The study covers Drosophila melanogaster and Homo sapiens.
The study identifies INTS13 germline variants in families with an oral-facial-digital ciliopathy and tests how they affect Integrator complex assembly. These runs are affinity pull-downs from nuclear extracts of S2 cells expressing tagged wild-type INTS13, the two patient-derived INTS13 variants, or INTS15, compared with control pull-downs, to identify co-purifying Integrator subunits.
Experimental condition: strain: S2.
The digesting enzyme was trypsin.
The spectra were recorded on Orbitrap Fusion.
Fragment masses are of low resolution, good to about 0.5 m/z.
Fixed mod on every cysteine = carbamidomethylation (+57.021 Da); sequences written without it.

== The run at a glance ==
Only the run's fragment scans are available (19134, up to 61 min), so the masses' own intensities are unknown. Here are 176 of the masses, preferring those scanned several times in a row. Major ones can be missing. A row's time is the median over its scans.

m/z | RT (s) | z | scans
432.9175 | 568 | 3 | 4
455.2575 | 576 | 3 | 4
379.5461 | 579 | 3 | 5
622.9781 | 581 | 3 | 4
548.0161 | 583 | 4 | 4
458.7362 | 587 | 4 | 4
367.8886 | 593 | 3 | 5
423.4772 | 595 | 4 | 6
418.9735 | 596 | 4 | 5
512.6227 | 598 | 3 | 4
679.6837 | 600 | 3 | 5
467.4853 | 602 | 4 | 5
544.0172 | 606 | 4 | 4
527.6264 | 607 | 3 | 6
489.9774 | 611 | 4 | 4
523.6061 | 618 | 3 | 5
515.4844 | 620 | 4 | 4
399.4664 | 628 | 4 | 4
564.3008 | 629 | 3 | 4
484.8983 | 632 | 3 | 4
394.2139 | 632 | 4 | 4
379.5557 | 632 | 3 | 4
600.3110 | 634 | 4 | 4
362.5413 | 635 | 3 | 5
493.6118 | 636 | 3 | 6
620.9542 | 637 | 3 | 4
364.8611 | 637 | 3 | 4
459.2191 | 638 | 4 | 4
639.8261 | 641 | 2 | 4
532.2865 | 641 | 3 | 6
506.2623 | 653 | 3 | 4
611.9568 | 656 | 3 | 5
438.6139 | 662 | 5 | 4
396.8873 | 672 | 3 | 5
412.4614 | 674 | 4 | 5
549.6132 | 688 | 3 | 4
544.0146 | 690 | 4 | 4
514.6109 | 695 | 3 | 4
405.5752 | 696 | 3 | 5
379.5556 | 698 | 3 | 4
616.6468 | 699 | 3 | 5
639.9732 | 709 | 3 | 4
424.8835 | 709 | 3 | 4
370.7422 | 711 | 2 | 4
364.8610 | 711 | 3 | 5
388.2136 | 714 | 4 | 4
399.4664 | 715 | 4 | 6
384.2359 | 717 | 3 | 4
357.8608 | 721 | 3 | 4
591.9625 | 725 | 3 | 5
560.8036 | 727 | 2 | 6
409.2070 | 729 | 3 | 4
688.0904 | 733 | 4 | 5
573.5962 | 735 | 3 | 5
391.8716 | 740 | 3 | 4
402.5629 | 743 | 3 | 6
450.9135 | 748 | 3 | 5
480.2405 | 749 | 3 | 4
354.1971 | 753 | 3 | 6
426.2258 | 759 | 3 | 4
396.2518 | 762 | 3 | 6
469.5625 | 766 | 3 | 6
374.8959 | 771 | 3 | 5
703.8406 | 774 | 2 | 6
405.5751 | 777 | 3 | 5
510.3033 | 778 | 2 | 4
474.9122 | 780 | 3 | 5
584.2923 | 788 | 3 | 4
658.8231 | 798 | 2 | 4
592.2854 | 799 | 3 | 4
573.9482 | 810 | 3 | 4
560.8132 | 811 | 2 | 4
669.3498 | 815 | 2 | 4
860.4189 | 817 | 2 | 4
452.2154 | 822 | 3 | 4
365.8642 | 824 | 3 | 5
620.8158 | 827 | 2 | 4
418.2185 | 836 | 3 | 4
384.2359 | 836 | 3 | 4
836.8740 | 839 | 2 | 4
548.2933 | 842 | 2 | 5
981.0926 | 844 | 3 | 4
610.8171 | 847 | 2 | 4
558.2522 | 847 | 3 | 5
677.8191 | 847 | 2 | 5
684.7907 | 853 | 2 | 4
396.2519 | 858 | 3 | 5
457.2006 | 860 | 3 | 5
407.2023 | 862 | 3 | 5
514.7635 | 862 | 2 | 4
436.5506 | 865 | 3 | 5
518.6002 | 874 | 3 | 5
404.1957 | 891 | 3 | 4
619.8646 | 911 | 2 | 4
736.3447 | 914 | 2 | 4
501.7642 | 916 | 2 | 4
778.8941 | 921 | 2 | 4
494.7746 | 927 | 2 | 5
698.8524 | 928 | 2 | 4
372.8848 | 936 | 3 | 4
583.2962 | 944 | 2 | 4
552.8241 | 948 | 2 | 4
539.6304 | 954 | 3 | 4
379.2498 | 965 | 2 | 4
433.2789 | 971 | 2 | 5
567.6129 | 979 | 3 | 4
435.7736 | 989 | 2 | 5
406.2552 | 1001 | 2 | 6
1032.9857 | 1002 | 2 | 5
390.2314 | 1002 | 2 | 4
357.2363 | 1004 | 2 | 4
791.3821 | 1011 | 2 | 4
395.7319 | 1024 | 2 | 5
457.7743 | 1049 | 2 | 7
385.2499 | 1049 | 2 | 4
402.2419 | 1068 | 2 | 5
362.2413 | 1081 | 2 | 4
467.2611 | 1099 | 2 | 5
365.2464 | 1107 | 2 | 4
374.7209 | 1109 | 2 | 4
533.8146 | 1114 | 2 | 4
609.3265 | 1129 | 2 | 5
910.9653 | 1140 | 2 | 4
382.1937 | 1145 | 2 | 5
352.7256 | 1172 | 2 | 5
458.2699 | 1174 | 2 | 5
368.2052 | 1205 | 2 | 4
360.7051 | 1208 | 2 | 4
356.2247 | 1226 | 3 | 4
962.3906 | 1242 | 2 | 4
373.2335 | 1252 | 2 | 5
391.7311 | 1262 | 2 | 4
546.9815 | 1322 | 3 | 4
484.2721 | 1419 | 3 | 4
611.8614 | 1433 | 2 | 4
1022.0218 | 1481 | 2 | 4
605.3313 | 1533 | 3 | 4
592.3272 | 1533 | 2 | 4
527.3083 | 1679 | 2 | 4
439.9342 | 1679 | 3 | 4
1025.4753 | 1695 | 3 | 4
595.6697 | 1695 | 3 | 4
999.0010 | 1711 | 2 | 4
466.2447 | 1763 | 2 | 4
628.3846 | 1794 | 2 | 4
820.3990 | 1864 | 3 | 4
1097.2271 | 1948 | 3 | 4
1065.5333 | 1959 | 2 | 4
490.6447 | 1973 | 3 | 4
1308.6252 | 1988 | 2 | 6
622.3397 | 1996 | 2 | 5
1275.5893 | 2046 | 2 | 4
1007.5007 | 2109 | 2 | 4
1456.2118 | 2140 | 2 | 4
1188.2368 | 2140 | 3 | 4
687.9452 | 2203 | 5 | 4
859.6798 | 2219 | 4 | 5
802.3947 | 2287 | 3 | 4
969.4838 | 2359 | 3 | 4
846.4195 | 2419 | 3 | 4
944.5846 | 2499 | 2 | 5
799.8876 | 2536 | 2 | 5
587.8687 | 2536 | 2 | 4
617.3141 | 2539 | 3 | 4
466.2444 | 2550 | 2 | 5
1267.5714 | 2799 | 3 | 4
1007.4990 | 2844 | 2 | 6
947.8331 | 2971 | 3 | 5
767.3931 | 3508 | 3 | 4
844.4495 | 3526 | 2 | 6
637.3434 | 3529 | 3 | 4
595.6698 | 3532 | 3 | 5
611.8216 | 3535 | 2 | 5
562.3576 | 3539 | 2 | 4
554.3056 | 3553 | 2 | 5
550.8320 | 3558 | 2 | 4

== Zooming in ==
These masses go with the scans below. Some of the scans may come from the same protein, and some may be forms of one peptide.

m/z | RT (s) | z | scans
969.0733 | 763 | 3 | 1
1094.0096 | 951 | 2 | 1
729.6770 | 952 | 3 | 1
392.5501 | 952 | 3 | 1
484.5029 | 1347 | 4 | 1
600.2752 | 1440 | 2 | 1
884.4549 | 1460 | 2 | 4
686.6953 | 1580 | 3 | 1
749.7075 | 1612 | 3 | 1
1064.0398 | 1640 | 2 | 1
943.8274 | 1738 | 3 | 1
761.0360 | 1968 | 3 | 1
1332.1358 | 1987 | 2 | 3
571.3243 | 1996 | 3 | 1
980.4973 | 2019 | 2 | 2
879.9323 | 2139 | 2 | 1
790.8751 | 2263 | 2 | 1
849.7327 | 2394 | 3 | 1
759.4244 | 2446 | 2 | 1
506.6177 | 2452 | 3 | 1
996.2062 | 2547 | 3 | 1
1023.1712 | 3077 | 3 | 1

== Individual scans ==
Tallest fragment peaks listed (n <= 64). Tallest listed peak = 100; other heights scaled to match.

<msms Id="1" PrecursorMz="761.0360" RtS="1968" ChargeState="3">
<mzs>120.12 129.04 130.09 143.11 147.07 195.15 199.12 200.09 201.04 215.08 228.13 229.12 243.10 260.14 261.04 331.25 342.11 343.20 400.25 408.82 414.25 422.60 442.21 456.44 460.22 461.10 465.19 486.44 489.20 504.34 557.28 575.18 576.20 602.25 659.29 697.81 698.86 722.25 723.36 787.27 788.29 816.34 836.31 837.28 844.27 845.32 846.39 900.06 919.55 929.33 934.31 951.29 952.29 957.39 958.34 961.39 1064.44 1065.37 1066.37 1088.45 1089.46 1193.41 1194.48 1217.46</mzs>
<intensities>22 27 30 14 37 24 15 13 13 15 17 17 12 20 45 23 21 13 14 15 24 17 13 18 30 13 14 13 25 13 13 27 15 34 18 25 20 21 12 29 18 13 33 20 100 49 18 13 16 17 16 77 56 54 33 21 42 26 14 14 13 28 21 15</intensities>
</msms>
Fragment assignments: 147.07 = y1, 260.14 = y2, 331.25 = y3, 460.22 = y4, 575.18 = y5, 722.25 = y6, 836.31 = y7, 951.29 = y8, 1064.44 = y9, 1193.41 = y10, 342.11 = b3, 489.20 = b4, 602.25 = b5, 659.29 = b6, 787.27 = b7, 844.27 = b8, 422.60 = b8(2+), 957.39 = b9, 1088.45 = b10, 1217.46 = b11, 129.04 = y1-H2O, 243.10 = y2-NH3, 442.21 = y4-H2O, 934.31 = y8-NH3, 961.39 = y17-H2O(2+), 816.34 = a8, 120.12 = imm(F), 461.10 = y4 iso1, 788.29 = b7 iso1, 837.28 = y7 iso1, 845.32 = b8 iso1, 952.29 = y8 iso1, 958.34 = b9 iso1, 1065.37 = y9 iso1, 1194.48 = y10 iso1
Possible identities:
1) GHFFLGQGLMEIDNFDEAIK, secure, 99%
Source protein: E3 ubiquitin-protein ligase CHIP (STUB1, Q9XYW6)

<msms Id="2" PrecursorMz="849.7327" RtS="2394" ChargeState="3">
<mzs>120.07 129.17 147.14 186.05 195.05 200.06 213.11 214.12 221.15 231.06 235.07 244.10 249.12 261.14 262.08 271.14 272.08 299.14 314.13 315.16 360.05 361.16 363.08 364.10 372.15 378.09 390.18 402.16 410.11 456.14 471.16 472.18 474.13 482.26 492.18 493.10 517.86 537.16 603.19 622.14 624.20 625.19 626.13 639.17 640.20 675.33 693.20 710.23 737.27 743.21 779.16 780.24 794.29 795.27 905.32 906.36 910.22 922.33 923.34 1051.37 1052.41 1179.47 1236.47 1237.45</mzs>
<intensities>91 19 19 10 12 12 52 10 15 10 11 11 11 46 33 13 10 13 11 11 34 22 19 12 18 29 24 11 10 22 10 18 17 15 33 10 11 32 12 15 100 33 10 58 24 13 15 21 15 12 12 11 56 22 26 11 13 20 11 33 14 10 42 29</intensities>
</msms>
Fragment assignments: 147.14 = y1, 261.14 = y2, 390.18 = y3, 537.16 = y4, 624.20 = y5, 737.27 = y6, 794.29 = y7, 922.33 = y8, 1051.37 = y9, 1179.47 = y10, 1236.47 = y11, 675.33 = y12(2+), 231.06 = b2, 378.09 = b3, 492.18 = b4, 639.17 = b5, 710.23 = b6, 905.32 = y8-NH3, 360.05 = b3-H2O, 474.13 = b4-H2O, 622.14 = b5-NH3, 693.20 = b6-NH3, 779.16 = b7-H2O, 120.07 = imm(F), 493.10 = b4 iso1, 625.19 = y5 iso1, 640.20 = b5 iso1, 795.27 = y7 iso1, 906.36 = y8-NH3 iso1, 923.34 = y8 iso1, 1052.41 = y9 iso1, 1237.45 = y11 iso1
Possible identities:
1) [Acetyl]-STFNFASMAAQLGQEQGISFENK, secure, 99%
Source protein: Ran GTPase-activating protein (RanGAP, Q9VIW3)

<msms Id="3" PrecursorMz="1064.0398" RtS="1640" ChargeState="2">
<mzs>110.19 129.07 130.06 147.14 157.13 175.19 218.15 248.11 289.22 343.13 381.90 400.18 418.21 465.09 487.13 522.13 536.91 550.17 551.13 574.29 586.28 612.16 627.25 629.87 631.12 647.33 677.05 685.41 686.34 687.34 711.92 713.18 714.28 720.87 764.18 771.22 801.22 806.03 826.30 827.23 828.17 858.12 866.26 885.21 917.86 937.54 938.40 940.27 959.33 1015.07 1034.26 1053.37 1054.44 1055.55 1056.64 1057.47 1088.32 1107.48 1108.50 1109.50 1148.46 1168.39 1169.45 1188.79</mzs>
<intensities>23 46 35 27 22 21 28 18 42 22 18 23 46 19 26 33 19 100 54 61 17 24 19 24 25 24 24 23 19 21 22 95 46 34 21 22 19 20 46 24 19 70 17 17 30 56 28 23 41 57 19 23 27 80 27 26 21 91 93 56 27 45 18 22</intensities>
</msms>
Fragment assignments: 147.14 = y1, 218.15 = y2, 289.22 = y3, 418.21 = y4, 574.29 = y6, 687.34 = y7, 959.33 = y10, 858.12 = y16(2+), 550.17 = b5, 713.18 = b6, 826.30 = b7, 940.27 = b8, 1053.37 = b9, 1168.39 = b10, 720.87 = b13(2+), 806.03 = b15(2+), 129.07 = y1-H2O, 400.18 = y4-H2O, 685.41 = a6, 110.19 = imm(H), 714.28 = b6 iso1, 827.23 = b7 iso1, 1169.45 = b10 iso1
Possible identities:
1) [Gln->pyro-Glu]-QTTVHYLNLDGNTLGVEAAK, secure, 99%
Source protein: Ran GTPase-activating protein (RanGAP, Q9VIW3)

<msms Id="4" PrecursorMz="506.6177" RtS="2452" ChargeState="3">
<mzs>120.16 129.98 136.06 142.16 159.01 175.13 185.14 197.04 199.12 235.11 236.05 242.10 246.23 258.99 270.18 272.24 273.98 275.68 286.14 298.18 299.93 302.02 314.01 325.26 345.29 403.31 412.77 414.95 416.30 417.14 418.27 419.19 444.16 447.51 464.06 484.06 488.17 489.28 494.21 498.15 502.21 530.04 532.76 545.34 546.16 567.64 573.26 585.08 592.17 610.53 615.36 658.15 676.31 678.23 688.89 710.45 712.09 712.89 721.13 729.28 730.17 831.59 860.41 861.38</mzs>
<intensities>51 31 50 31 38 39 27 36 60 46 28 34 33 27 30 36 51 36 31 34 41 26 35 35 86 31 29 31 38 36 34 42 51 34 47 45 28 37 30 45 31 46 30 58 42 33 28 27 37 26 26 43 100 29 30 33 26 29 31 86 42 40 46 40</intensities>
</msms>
Fragment assignments: 246.23 = y2, 345.29 = y3, 444.16 = y4, 545.34 = y5, 676.31 = y6, 860.41 = y8, 270.18 = b3, 530.04 = b5, 658.15 = b6, 729.28 = b7, 412.77 = b8-H2O(2+), 185.14 = a2, 242.10 = a3, 120.16 = imm(F), 730.17 = b7 iso1
Possible identities:
1) DPGFIQALMTVVVK, secure, 99%
Source protein: Eukaryotic translation initiation factor 4 gamma 2 (dNAT1, Q5KTT4)

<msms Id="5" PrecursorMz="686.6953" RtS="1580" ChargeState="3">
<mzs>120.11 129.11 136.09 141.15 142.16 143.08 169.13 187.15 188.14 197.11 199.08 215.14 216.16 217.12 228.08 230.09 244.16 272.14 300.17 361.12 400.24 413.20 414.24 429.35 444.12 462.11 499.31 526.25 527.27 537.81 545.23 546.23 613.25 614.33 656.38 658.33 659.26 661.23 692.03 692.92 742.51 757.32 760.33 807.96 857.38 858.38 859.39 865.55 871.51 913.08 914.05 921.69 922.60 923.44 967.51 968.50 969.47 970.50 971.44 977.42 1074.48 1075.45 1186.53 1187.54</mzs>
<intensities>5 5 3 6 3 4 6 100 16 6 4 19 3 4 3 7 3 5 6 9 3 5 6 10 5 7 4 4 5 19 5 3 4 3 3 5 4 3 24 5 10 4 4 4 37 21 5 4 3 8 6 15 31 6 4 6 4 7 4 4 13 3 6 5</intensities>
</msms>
Fragment assignments: 244.16 = y2, 400.24 = y3, 499.31 = y4, 613.25 = y5, 760.33 = y6, 857.38 = y7, 970.50 = y8, 1186.53 = y10, 692.03 = y12(2+), 742.51 = y13(2+), 807.96 = y14(2+), 865.55 = y15(2+), 922.60 = y16(2+), 215.14 = b2, 444.12 = b4, 129.11 = y1-H2O, 197.11 = b2-H2O, 187.15 = a2, 429.35 = y7(2+) or y11(3+), 120.11 = imm(F), 858.38 = y7 iso1, 971.44 = y8 iso1, 1187.54 = y10 iso1
Possible identities:
1) TINDMTPVSELPFNVRPK, secure, 98%
Source protein: Protein CREBRF homolog (REPTOR, Q9VC61)

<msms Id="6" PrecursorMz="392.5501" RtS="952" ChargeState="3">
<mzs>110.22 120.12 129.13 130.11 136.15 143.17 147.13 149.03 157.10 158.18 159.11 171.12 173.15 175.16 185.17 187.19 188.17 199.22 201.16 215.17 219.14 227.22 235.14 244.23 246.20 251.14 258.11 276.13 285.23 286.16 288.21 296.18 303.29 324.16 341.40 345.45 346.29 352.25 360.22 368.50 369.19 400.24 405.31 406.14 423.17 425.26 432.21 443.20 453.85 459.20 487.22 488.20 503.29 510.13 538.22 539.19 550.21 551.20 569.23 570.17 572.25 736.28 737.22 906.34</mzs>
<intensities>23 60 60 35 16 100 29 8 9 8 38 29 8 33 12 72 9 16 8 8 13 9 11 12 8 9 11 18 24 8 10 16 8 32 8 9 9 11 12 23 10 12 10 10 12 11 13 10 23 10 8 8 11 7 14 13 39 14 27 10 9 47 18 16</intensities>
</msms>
Fragment assignments: 175.16 = y1, 303.29 = y2, 550.21 = y4, 736.28 = y5, 246.20 = y5(3+), 425.26 = y6(2+), 906.34 = y7, 453.85 = y7(2+), 503.29 = y8(2+), 171.12 = b2, 157.10 = y1-H2O, 285.23 = y2-H2O, 143.17 = a2, 159.11 = imm(W), 551.20 = y4 iso1, 737.22 = y5 iso1
Possible identities:
1) AVVGIWSCKR, secure, 99%
Source protein: Large ribosomal subunit protein eL43 (RpL37A, Q9VMU4)

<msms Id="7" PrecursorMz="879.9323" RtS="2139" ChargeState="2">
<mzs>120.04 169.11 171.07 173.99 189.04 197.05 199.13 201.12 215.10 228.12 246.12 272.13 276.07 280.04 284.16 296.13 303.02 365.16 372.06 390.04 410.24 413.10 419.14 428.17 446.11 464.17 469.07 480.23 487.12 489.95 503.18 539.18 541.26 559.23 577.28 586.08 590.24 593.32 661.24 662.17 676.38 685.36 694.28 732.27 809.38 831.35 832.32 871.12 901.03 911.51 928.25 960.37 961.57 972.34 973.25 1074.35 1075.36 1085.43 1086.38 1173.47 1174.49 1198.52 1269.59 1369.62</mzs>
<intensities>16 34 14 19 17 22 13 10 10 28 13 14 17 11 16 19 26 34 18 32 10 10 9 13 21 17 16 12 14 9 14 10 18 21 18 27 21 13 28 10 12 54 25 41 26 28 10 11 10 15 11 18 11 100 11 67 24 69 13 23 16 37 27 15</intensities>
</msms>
Fragment assignments: 276.07 = y2, 503.18 = y5, 590.24 = y6, 661.24 = y7, 732.27 = y8, 831.35 = y9, 960.37 = y10, 1074.35 = y11, 1173.47 = y12, 1369.62 = y14, 173.99 = b1, 303.02 = b2, 487.12 = b4, 586.08 = b5, 928.25 = b8, 469.07 = b4-H2O, 372.06 = b3-H2O or y4-H2O, 390.04 = b3 or y4, 685.36 = y14(2+) or b6, 871.12 = prec-H2O(2+), 662.17 = y7 iso1, 832.32 = y9 iso1, 961.57 = y10 iso1, 1075.36 = y11 iso1, 1174.49 = y12 iso1
Possible identities:
1) [Acetyl]-MESPVVNEVAASLGGEK, secure, 99%
Source protein: Deterin (Det, Q9VEM2)

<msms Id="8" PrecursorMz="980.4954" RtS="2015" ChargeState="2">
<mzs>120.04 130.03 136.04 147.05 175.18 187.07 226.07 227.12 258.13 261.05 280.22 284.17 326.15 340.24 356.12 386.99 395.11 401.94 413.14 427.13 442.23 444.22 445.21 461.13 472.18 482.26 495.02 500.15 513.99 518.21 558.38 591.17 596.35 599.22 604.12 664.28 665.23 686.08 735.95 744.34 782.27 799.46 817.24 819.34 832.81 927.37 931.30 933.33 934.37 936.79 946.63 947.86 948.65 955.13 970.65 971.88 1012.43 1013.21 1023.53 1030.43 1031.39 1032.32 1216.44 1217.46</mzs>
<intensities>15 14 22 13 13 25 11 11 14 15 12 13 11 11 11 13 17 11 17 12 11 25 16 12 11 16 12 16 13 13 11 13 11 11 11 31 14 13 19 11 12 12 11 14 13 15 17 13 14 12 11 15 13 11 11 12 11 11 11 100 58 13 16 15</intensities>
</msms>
Fragment assignments: 147.05 = y1, 664.28 = y5, 933.33 = y8, 1030.43 = y9, 1216.44 = y10, 261.05 = b2, 518.21 = b5, 744.34 = b7, 130.03 = y1-NH3, 258.13 = y2-NH3, 819.34 = y7-NH3, 1012.43 = y9-H2O, 500.15 = b5-H2O, 136.04 = imm(Y), 665.23 = y5 iso1, 1031.39 = y9 iso1, 1217.46 = y10 iso1
Possible identities:
1) MEASVLLWPPTAPYEQK, probable, 90%
Source protein: Integrator complex subunit 14 (IntS14, Q9VPY0)

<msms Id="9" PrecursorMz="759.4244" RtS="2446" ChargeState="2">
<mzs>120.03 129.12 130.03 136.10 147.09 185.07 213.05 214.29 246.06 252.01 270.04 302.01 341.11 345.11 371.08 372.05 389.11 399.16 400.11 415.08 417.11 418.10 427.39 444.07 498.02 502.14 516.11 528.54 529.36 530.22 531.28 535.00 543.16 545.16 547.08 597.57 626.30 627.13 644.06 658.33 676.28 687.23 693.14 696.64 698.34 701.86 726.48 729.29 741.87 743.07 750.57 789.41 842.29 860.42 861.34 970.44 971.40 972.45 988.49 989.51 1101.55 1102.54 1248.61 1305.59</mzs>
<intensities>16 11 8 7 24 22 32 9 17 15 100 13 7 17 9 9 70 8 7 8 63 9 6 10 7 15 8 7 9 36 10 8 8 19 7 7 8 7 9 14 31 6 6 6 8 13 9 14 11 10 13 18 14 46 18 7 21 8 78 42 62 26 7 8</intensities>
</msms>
The same neutral mass as scan 4, in a different charge state and at about the same time. The peaks in common include scan 4's b3, b5, b7, y2, y3, y5, y6 and y8.
Fragment assignments: 147.09 = y1, 246.06 = y2, 345.11 = y3, 545.16 = y5, 676.28 = y6, 789.41 = y7, 860.42 = y8, 988.49 = y9, 1101.55 = y10, 1248.61 = y11, 1305.59 = y12, 701.86 = y13(2+), 213.05 = b2, 270.04 = b3, 417.11 = b4, 530.22 = b5, 729.29 = b7, 842.29 = b8, 970.44 = y9-H2O, 971.40 = y9-NH3, 252.01 = b3-H2O, 399.16 = b4-H2O, 185.07 = a2, 389.11 = a4, 502.14 = a5, 658.33 = b6 or y6-H2O, 750.57 = prec-H2O(2+), 120.03 = imm(F), 418.10 = b4 iso1, 531.28 = b5 iso1, 861.34 = y8 iso1, 972.45 = y9-NH3 iso1, 989.51 = y9 iso1, 1102.54 = y10 iso1
Possible identities:
1) DPGFIQALMTVVVK, secure, 99%
Source protein: Eukaryotic translation initiation factor 4 gamma 2 (dNAT1, Q5KTT4)

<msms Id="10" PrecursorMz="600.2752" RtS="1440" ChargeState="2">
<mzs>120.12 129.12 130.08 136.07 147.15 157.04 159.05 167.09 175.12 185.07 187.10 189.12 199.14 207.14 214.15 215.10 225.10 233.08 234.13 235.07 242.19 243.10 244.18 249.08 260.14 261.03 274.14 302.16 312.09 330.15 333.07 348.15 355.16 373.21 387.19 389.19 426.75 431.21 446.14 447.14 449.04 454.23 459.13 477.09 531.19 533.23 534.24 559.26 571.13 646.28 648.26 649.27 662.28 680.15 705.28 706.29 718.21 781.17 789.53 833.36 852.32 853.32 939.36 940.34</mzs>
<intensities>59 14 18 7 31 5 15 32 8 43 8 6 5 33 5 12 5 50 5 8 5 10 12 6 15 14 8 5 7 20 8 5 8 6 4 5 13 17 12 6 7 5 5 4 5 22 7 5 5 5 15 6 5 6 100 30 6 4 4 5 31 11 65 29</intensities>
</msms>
Fragment assignments: 147.15 = y1, 260.14 = y2, 373.21 = y3, 533.23 = y4, 648.26 = y5, 705.28 = y6, 852.32 = y7, 426.75 = y7(2+), 939.36 = y8, 261.03 = b2, 348.15 = b3, 129.12 = y1-H2O, 130.08 = y1-NH3, 242.19 = y2-H2O, 355.16 = y3-H2O, 330.15 = b3-H2O, 477.09 = b4-H2O, 233.08 = a2, 243.10 = y2-NH3 or b2-H2O, 120.12 = imm(F), 706.29 = y6 iso1, 853.32 = y7 iso1
Possible identities:
1) EMSFGDCLIK, secure, 99%
Source protein: Ran GTPase-activating protein (RanGAP, Q9VIW3)

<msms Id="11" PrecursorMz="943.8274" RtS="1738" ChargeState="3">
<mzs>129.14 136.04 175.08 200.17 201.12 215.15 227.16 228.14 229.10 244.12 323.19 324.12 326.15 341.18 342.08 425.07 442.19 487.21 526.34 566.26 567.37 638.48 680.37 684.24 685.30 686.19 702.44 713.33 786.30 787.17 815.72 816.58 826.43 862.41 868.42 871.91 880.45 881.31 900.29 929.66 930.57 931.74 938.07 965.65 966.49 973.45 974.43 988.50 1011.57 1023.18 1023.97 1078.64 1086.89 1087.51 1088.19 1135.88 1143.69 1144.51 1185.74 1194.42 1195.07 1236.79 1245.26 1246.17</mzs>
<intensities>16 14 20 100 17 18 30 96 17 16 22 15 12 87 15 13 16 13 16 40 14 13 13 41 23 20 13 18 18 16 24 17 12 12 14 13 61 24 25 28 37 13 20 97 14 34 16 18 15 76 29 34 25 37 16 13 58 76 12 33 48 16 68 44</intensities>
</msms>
Fragment assignments: 175.08 = y1, 988.50 = y9, 1144.51 = y10, 702.44 = y12(2+), 815.72 = y14(2+), 880.45 = y15(2+), 965.65 = y17(2+), 1023.18 = y18(2+), 1087.51 = y19(2+), 1195.07 = y21(2+), 1245.26 = y22(2+), 868.42 = y23(3+), 228.14 = b2, 341.18 = b3, 442.19 = b4, 900.29 = b8, 323.19 = b3-H2O, 425.07 = b4-NH3, 200.17 = a2, 938.07 = prec-H2O(3+)
Possible identities:
1) NLITTNQDAVENLQMRPAANSLLFR, secure, 99%
Source protein: Eukaryotic translation initiation factor 4 gamma 2 (dNAT1, Q5KTT4)

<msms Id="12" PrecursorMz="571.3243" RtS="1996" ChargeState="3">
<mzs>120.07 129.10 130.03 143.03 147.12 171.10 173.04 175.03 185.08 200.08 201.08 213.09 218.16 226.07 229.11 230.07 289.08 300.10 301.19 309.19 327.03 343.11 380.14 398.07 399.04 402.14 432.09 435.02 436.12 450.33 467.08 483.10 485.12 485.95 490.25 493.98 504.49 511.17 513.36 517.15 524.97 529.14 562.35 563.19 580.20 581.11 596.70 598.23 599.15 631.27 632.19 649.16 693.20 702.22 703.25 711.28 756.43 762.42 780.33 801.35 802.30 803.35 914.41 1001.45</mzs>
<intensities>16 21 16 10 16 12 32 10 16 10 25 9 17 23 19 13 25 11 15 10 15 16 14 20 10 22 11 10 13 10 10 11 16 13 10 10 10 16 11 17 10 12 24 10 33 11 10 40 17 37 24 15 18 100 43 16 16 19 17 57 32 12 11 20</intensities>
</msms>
Fragment assignments: 147.12 = y1, 218.16 = y2, 289.08 = y3, 402.14 = y4, 517.15 = y5, 631.27 = y6, 702.22 = y7, 801.35 = y8, 914.41 = y9, 1001.45 = y10, 756.43 = y15(2+), 201.08 = b2, 711.28 = b7, 200.08 = y2-H2O, 580.20 = b6-H2O, 780.33 = b8-H2O, 173.04 = a2, 598.23 = b6 or b12(2+), 581.11 = b6-H2O iso1, 703.25 = y7 iso1, 802.30 = y8 iso1
Possible identities:
1) ISPQTALSIVANDLAAK, secure, 99%
Source protein: BRCA2-interacting transcriptional repressor EMSY (EMSY, Q9VQ58)

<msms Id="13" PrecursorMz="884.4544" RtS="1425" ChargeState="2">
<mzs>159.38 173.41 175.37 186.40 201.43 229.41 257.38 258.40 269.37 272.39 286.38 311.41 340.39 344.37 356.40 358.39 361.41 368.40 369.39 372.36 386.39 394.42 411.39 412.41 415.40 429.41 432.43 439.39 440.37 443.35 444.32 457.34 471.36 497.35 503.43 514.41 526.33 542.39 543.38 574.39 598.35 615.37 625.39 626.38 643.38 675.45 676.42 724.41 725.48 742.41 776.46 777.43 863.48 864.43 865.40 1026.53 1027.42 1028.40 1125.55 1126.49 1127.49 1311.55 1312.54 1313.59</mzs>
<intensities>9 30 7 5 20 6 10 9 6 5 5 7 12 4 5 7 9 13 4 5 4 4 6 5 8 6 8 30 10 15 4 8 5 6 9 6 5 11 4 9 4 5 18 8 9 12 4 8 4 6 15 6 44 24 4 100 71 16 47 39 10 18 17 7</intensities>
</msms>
Fragment assignments: 361.41 = y3, 503.43 = y5, 574.39 = y6, 675.45 = y7, 776.46 = y8, 863.48 = y9, 1026.53 = y10, 1125.55 = y11, 457.34 = b6, 643.38 = b7, 742.41 = b8, 439.39 = b6-H2O, 625.39 = b7-H2O, 724.41 = b8-H2O, 358.39 = a5, 429.41 = a6, 615.37 = a7, 432.43 = y4 or y9(2+), 440.37 = b6-H2O iso1, 626.38 = b7-H2O iso1, 676.42 = y7 iso1, 725.48 = b8-H2O iso1, 777.43 = y8 iso1, 864.43 = y9 iso1, 1027.42 = y10 iso1, 1126.49 = y11 iso1
Possible identities:
1) TVAGGAWVYSTTAAASVR, secure, 99%
Source protein: Large ribosomal subunit protein eL43 (RpL37A, Q9VMU4)

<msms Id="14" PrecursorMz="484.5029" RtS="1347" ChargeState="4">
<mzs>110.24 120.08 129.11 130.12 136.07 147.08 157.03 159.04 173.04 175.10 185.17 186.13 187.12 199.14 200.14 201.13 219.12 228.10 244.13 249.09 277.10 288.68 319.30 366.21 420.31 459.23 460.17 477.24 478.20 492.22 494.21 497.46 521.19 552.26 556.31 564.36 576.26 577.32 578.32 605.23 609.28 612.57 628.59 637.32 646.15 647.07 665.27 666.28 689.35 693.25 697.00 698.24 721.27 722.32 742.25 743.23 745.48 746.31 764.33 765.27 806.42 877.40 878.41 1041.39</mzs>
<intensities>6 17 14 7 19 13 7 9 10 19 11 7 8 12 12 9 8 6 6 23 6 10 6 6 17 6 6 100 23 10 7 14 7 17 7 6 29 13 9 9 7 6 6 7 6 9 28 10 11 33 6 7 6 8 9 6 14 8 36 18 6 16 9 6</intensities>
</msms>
Fragment assignments: 175.10 = y1, 492.22 = y3, 605.23 = y4, 742.25 = y5, 1041.39 = y8, 697.00 = y11(2+), 745.48 = y12(2+), 497.46 = y12(3+), 722.32 = b14(2+), 157.03 = y1-H2O, 637.32 = y10-H2O(2+), 806.42 = b15-H2O(2+), 173.04 = a2, 110.24 = imm(H), 159.04 = imm(W)
Possible identities:
1) LSSSAPTHLGLEHIWMR, secure, 99%
Source protein: Protein CREBRF homolog (REPTOR, Q9VC61)

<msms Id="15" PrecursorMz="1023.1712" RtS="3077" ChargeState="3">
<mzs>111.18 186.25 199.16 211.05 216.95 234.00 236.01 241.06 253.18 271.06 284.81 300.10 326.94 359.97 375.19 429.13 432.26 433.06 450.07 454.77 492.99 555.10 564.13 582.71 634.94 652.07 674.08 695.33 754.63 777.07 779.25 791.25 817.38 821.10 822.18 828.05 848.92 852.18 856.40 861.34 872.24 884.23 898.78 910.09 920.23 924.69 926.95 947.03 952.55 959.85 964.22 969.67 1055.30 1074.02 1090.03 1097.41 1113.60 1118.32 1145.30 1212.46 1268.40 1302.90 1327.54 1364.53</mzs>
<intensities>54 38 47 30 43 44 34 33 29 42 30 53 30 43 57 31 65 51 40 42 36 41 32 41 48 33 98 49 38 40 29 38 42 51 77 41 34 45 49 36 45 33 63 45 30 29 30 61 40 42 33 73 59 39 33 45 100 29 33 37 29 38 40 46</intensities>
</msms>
Fragment assignments: no assignments
Possible identities: no reliable match

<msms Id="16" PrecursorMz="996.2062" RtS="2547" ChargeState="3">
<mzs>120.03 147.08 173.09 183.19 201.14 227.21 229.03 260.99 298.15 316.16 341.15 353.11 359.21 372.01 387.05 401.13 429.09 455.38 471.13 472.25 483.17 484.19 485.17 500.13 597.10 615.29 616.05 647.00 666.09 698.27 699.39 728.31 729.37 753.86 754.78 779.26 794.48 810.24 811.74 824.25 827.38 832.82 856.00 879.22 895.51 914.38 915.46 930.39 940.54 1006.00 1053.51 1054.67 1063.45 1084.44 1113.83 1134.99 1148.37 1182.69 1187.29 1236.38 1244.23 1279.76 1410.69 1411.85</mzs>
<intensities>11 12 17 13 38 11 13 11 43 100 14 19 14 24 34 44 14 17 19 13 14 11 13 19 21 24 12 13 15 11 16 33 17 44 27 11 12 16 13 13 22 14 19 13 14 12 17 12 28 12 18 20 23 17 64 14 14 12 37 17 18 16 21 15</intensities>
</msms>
Fragment assignments: 147.08 = y1, 359.21 = y3, 615.29 = y5, 728.31 = y6, 827.38 = y7, 940.54 = y8, 1053.51 = y9, 1410.69 = y12, 856.00 = y14(2+), 1006.00 = y17(2+), 1113.83 = y19(2+), 1187.29 = y20(2+), 1244.23 = y21(2+), 1279.76 = y22(2+), 201.14 = b2, 316.16 = b3, 429.09 = b4, 500.13 = b5, 1148.37 = b11, 229.03 = y2-NH3, 341.15 = y3-H2O, 1182.69 = y10-H2O, 698.27 = b13-H2O(2+), 173.09 = a2, 401.13 = a4, 1063.45 = y18(2+) or a10, 120.03 = imm(F), 729.37 = y6 iso1, 1411.85 = y12 iso1
Possible identities:
1) LSDIANFTDNGQHYPLFLLVLQQLVK, secure, 99%
Source protein: Eukaryotic translation initiation factor 4 gamma 2 (dNAT1, Q5KTT4)

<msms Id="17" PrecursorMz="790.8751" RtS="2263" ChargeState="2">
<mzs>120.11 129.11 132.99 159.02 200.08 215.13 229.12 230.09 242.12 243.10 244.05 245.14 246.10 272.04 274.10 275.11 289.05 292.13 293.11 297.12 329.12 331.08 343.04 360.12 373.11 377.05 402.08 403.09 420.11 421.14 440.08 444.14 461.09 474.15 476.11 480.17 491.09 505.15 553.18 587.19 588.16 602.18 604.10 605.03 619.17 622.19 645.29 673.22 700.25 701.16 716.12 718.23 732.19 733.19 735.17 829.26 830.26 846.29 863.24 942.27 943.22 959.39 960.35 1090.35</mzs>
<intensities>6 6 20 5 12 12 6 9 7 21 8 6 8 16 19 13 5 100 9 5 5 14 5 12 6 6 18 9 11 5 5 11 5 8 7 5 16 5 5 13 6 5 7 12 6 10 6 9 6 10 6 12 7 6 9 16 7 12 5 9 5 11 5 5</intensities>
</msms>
Fragment assignments: 292.13 = y2, 420.11 = y3, 491.09 = y4, 622.19 = y5, 735.17 = y6, 863.24 = y8, 243.10 = b2, 505.15 = b4, 619.17 = b5, 718.23 = b6, 846.29 = b8, 959.39 = b9, 1090.35 = b10, 274.10 = y2-H2O, 402.08 = y3-H2O, 474.15 = y4-NH3, 604.10 = y5-H2O, 373.11 = b3-NH3, 602.18 = b5-NH3, 700.25 = b6-H2O, 701.16 = b6-NH3, 829.26 = b8-NH3, 215.13 = a2, 120.11 = imm(F), 830.26 = b8-NH3 iso1, 960.35 = b9 iso1
Possible identities:
1) IEFDNVGALMAQCL, secure, 99%
Source protein: Eukaryotic translation initiation factor 3 subunit K (eIF3k, Q9W2D9)

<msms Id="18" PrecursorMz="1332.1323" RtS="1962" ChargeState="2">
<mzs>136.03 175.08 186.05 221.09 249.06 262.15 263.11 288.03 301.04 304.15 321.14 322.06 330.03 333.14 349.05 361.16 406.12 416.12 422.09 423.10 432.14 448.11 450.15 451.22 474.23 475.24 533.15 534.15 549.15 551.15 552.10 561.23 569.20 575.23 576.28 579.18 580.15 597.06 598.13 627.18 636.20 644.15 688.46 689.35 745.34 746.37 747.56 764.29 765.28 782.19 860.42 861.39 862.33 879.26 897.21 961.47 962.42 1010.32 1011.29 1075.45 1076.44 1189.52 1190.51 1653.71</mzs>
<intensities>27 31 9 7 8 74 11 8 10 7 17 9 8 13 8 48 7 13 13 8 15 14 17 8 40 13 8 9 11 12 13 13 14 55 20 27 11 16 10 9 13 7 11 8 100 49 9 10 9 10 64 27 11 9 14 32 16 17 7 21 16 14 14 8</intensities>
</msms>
Fragment assignments: 175.08 = y1, 262.15 = y2, 361.16 = y3, 474.23 = y4, 575.23 = y5, 688.46 = y6, 745.34 = y7, 860.42 = y8, 961.47 = y9, 1075.45 = y10, 1189.52 = y11, 1653.71 = y15, 186.05 = b3, 349.05 = b4, 450.15 = b5, 597.06 = b6, 782.19 = b8, 897.21 = b9, 1010.32 = b10, 432.14 = b5-H2O, 579.18 = b6-H2O, 636.20 = b7-H2O, 764.29 = b8-H2O, 879.26 = b9-H2O, 321.14 = a4, 422.09 = a5, 569.20 = a6, 136.03 = imm(Y), 475.24 = y4 iso1, 576.28 = y5 iso1, 580.15 = b6-H2O iso1, 746.37 = y7 iso1, 861.39 = y8 iso1, 962.42 = y9 iso1, 1011.29 = b10 iso1, 1076.44 = y10 iso1
Possible identities:
1) GAGYTFGQDISETFNNTN[Deamidated]GLTLVSR, probable, 90%
Source protein: Serine/threonine-protein phosphatase PP2A (mts, P23696)

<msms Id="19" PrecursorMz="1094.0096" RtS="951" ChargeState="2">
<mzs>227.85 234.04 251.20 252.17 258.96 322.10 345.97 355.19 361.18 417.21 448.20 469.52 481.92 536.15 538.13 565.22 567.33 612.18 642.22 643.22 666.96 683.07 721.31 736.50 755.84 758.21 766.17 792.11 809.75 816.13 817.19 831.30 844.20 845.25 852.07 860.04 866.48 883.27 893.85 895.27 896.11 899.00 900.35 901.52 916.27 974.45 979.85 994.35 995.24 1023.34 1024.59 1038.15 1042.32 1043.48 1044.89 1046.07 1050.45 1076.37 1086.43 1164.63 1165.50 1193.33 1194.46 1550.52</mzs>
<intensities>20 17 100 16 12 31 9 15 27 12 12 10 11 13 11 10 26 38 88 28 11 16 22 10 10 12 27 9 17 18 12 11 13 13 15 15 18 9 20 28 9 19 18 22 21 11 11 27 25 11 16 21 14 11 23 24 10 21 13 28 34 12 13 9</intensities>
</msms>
Fragment assignments: 361.18 = y3, 448.20 = y4, 721.31 = y7, 895.27 = y9, 994.35 = y10, 1164.63 = y12, 251.20 = b2, 322.10 = b3, 766.17 = b7, 1023.34 = b9, 1193.33 = b11, 538.13 = a5, 866.48 = a8, 1165.50 = a11, 896.11 = y9 iso1
Possible identities:
1) LHAEDEAQEGIVSSSGESSVR, probable, 90%
Source protein: LD36945p (Dmel\CG16812, Q9VK18)

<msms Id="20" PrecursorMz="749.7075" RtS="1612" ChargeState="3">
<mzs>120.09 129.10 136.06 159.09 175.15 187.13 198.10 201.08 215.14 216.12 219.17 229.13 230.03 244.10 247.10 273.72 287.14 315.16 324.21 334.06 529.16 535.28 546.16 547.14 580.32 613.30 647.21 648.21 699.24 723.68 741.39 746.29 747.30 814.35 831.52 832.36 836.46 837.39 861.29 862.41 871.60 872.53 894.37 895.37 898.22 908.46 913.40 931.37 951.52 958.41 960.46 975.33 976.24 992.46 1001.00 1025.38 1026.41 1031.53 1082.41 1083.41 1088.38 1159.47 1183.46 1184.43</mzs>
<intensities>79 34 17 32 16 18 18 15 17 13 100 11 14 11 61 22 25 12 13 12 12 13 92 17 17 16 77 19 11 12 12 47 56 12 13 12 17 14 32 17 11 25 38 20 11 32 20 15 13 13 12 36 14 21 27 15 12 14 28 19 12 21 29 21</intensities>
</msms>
Fragment assignments: 175.15 = y1, 546.16 = y4, 273.72 = y4(2+), 647.21 = y5, 324.21 = y5(2+), 746.29 = y6, 861.29 = y7, 975.33 = y8, 1088.38 = y9, 894.37 = y15(2+), 951.52 = y16(2+), 1001.00 = y17(2+), 247.10 = b2, 931.37 = b8, 1159.47 = b10, 580.32 = b10(2+), 529.16 = y4-NH3, 229.13 = b2-H2O, 913.40 = b8-H2O, 219.17 = a2, 120.09 = imm(F), 547.14 = y4 iso1, 648.21 = y5 iso1, 862.41 = y7 iso1, 976.24 = y8 iso1
Possible identities:
1) FVVDLDKNIDINDVTPNCR, secure, 99%
Source protein: 26S proteasome regulatory subunit 8 (Rpt6, O18413)

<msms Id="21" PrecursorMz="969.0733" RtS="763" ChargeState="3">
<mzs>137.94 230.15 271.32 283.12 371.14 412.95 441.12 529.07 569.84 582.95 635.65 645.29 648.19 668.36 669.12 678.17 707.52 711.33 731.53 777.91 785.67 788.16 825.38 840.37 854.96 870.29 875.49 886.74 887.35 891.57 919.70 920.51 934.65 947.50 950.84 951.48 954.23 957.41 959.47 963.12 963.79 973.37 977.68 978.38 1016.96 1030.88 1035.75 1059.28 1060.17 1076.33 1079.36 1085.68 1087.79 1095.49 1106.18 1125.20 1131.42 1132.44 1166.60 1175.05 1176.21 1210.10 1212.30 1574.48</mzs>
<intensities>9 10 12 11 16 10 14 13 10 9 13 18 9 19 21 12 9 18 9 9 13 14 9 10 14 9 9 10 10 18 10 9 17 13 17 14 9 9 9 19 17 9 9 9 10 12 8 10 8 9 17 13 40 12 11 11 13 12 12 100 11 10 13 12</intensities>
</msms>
Fragment assignments: 711.33 = y6, 934.65 = y15(2+), 978.38 = y16(2+), 1087.79 = y18(2+), 1131.42 = y19(2+), 1175.05 = y20(2+), 854.96 = y23(3+), 788.16 = b10, 951.48 = b11, 441.12 = b6-NH3, 963.12 = prec-H2O(3+)
Possible identities:
1) GGNDGGVSSGYSSNYRDNYEDSPSHQR, probable, 90%
Source protein: Eukaryotic translation initiation factor 4 gamma 2 (dNAT1, Q5KTT4)

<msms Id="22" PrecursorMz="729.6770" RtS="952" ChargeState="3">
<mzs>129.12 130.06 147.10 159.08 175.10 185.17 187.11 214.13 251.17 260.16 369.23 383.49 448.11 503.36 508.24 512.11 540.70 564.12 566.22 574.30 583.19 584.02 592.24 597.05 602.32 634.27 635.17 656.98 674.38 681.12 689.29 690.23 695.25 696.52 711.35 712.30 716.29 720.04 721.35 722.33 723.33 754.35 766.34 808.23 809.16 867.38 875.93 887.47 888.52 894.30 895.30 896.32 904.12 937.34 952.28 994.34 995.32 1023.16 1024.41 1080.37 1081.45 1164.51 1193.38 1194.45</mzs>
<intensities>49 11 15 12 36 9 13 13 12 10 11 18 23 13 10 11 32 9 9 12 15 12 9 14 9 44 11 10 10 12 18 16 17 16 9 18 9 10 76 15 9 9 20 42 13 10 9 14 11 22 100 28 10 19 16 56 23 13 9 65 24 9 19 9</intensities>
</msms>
Same neutral mass as scan 19, at another charge and at about the same time. The peaks in common include scan 19's b7, b9, b11, y4, y7, y9, y10 and y12.
Fragment assignments: 175.10 = y1, 448.11 = y4, 634.27 = y6, 721.35 = y7, 808.23 = y8, 895.30 = y9, 994.34 = y10, 1164.51 = y12, 583.19 = y12(2+), 711.35 = y14(2+), 251.17 = b2, 566.22 = b5, 695.25 = b6, 766.34 = b7, 383.49 = b7(2+), 894.30 = b8, 1023.16 = b9, 512.11 = b9(2+), 1080.37 = b10, 540.70 = b10(2+), 1193.38 = b11, 597.05 = b11(2+), 635.17 = y6 iso1, 722.33 = y7 iso1, 809.16 = y8 iso1, 896.32 = y9 iso1, 995.32 = y10 iso1, 1081.45 = b10 iso1, 1194.45 = b11 iso1
Possible identities:
1) LHAEDEAQEGIVSSSGESSVR, secure, 99%
Source protein: LD36945p (Dmel\CG16812, Q9VK18)

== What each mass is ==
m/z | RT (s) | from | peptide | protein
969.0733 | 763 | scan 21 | GGNDGGVSSGYSSNYRDNYEDSPSHQR | dNAT1
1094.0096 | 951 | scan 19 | LHAEDEAQEGIVSSSGESSVR | LD36945p (Q9VK18)
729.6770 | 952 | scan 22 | LHAEDEAQEGIVSSSGESSVR | LD36945p (Q9VK18)
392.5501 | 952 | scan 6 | AVVGIWSCKR | RpL37A
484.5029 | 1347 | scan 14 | LSSSAPTHLGLEHIWMR | REPTOR
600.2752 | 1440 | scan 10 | EMSFGDCLIK | RanGAP
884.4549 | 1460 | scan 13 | TVAGGAWVYSTTAAASVR | RpL37A
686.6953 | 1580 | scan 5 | TINDMTPVSELPFNVRPK | REPTOR
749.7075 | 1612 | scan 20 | FVVDLDKNIDINDVTPNCR | Rpt6
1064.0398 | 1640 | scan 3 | [Gln->pyro-Glu]-QTTVHYLNLDGNTLGVEAAK | RanGAP
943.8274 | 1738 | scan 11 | NLITTNQDAVENLQMRPAANSLLFR | dNAT1
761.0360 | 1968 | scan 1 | GHFFLGQGLMEIDNFDEAIK | STUB1
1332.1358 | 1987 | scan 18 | GAGYTFGQDISETFNNTN[Deamidated]GLTLVSR | mts
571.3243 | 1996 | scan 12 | ISPQTALSIVANDLAAK | EMSY
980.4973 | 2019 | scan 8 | MEASVLLWPPTAPYEQK | IntS14
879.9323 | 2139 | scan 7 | [Acetyl]-MESPVVNEVAASLGGEK | Det
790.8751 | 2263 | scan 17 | IEFDNVGALMAQCL | eIF3k
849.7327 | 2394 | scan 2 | [Acetyl]-STFNFASMAAQLGQEQGISFENK | RanGAP
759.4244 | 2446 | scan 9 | DPGFIQALMTVVVK | dNAT1
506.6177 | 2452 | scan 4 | DPGFIQALMTVVVK | dNAT1
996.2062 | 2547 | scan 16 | LSDIANFTDNGQHYPLFLLVLQQLVK | dNAT1
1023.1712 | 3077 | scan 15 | unknown | -

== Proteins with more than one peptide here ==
- Scans 2, 3 and 10: 3 peptides of Ran GTPase-activating protein (RanGAP, Q9VIW3). These scans cover residues 2-24, 44-63 and 264-273 of its 596 residues.
- Scans 4, 9, 11, 16 and 21: 4 peptides of Eukaryotic translation initiation factor 4 gamma 2 (dNAT1, Q5KTT4). These scans cover residues 406-432, 954-978, 1282-1307 and 1389-1402 of its 1526 residues.
- Scans 5 and 14: 2 peptides of Protein CREBRF homolog (REPTOR, Q9VC61). These scans cover residues 502-518 and 684-701 of its 755 residues.
- Scans 6 and 13: 2 peptides of Large ribosomal subunit protein eL43 (RpL37A, Q9VMU4). These scans cover residues 50-59 and 63-80 of its 92 residues.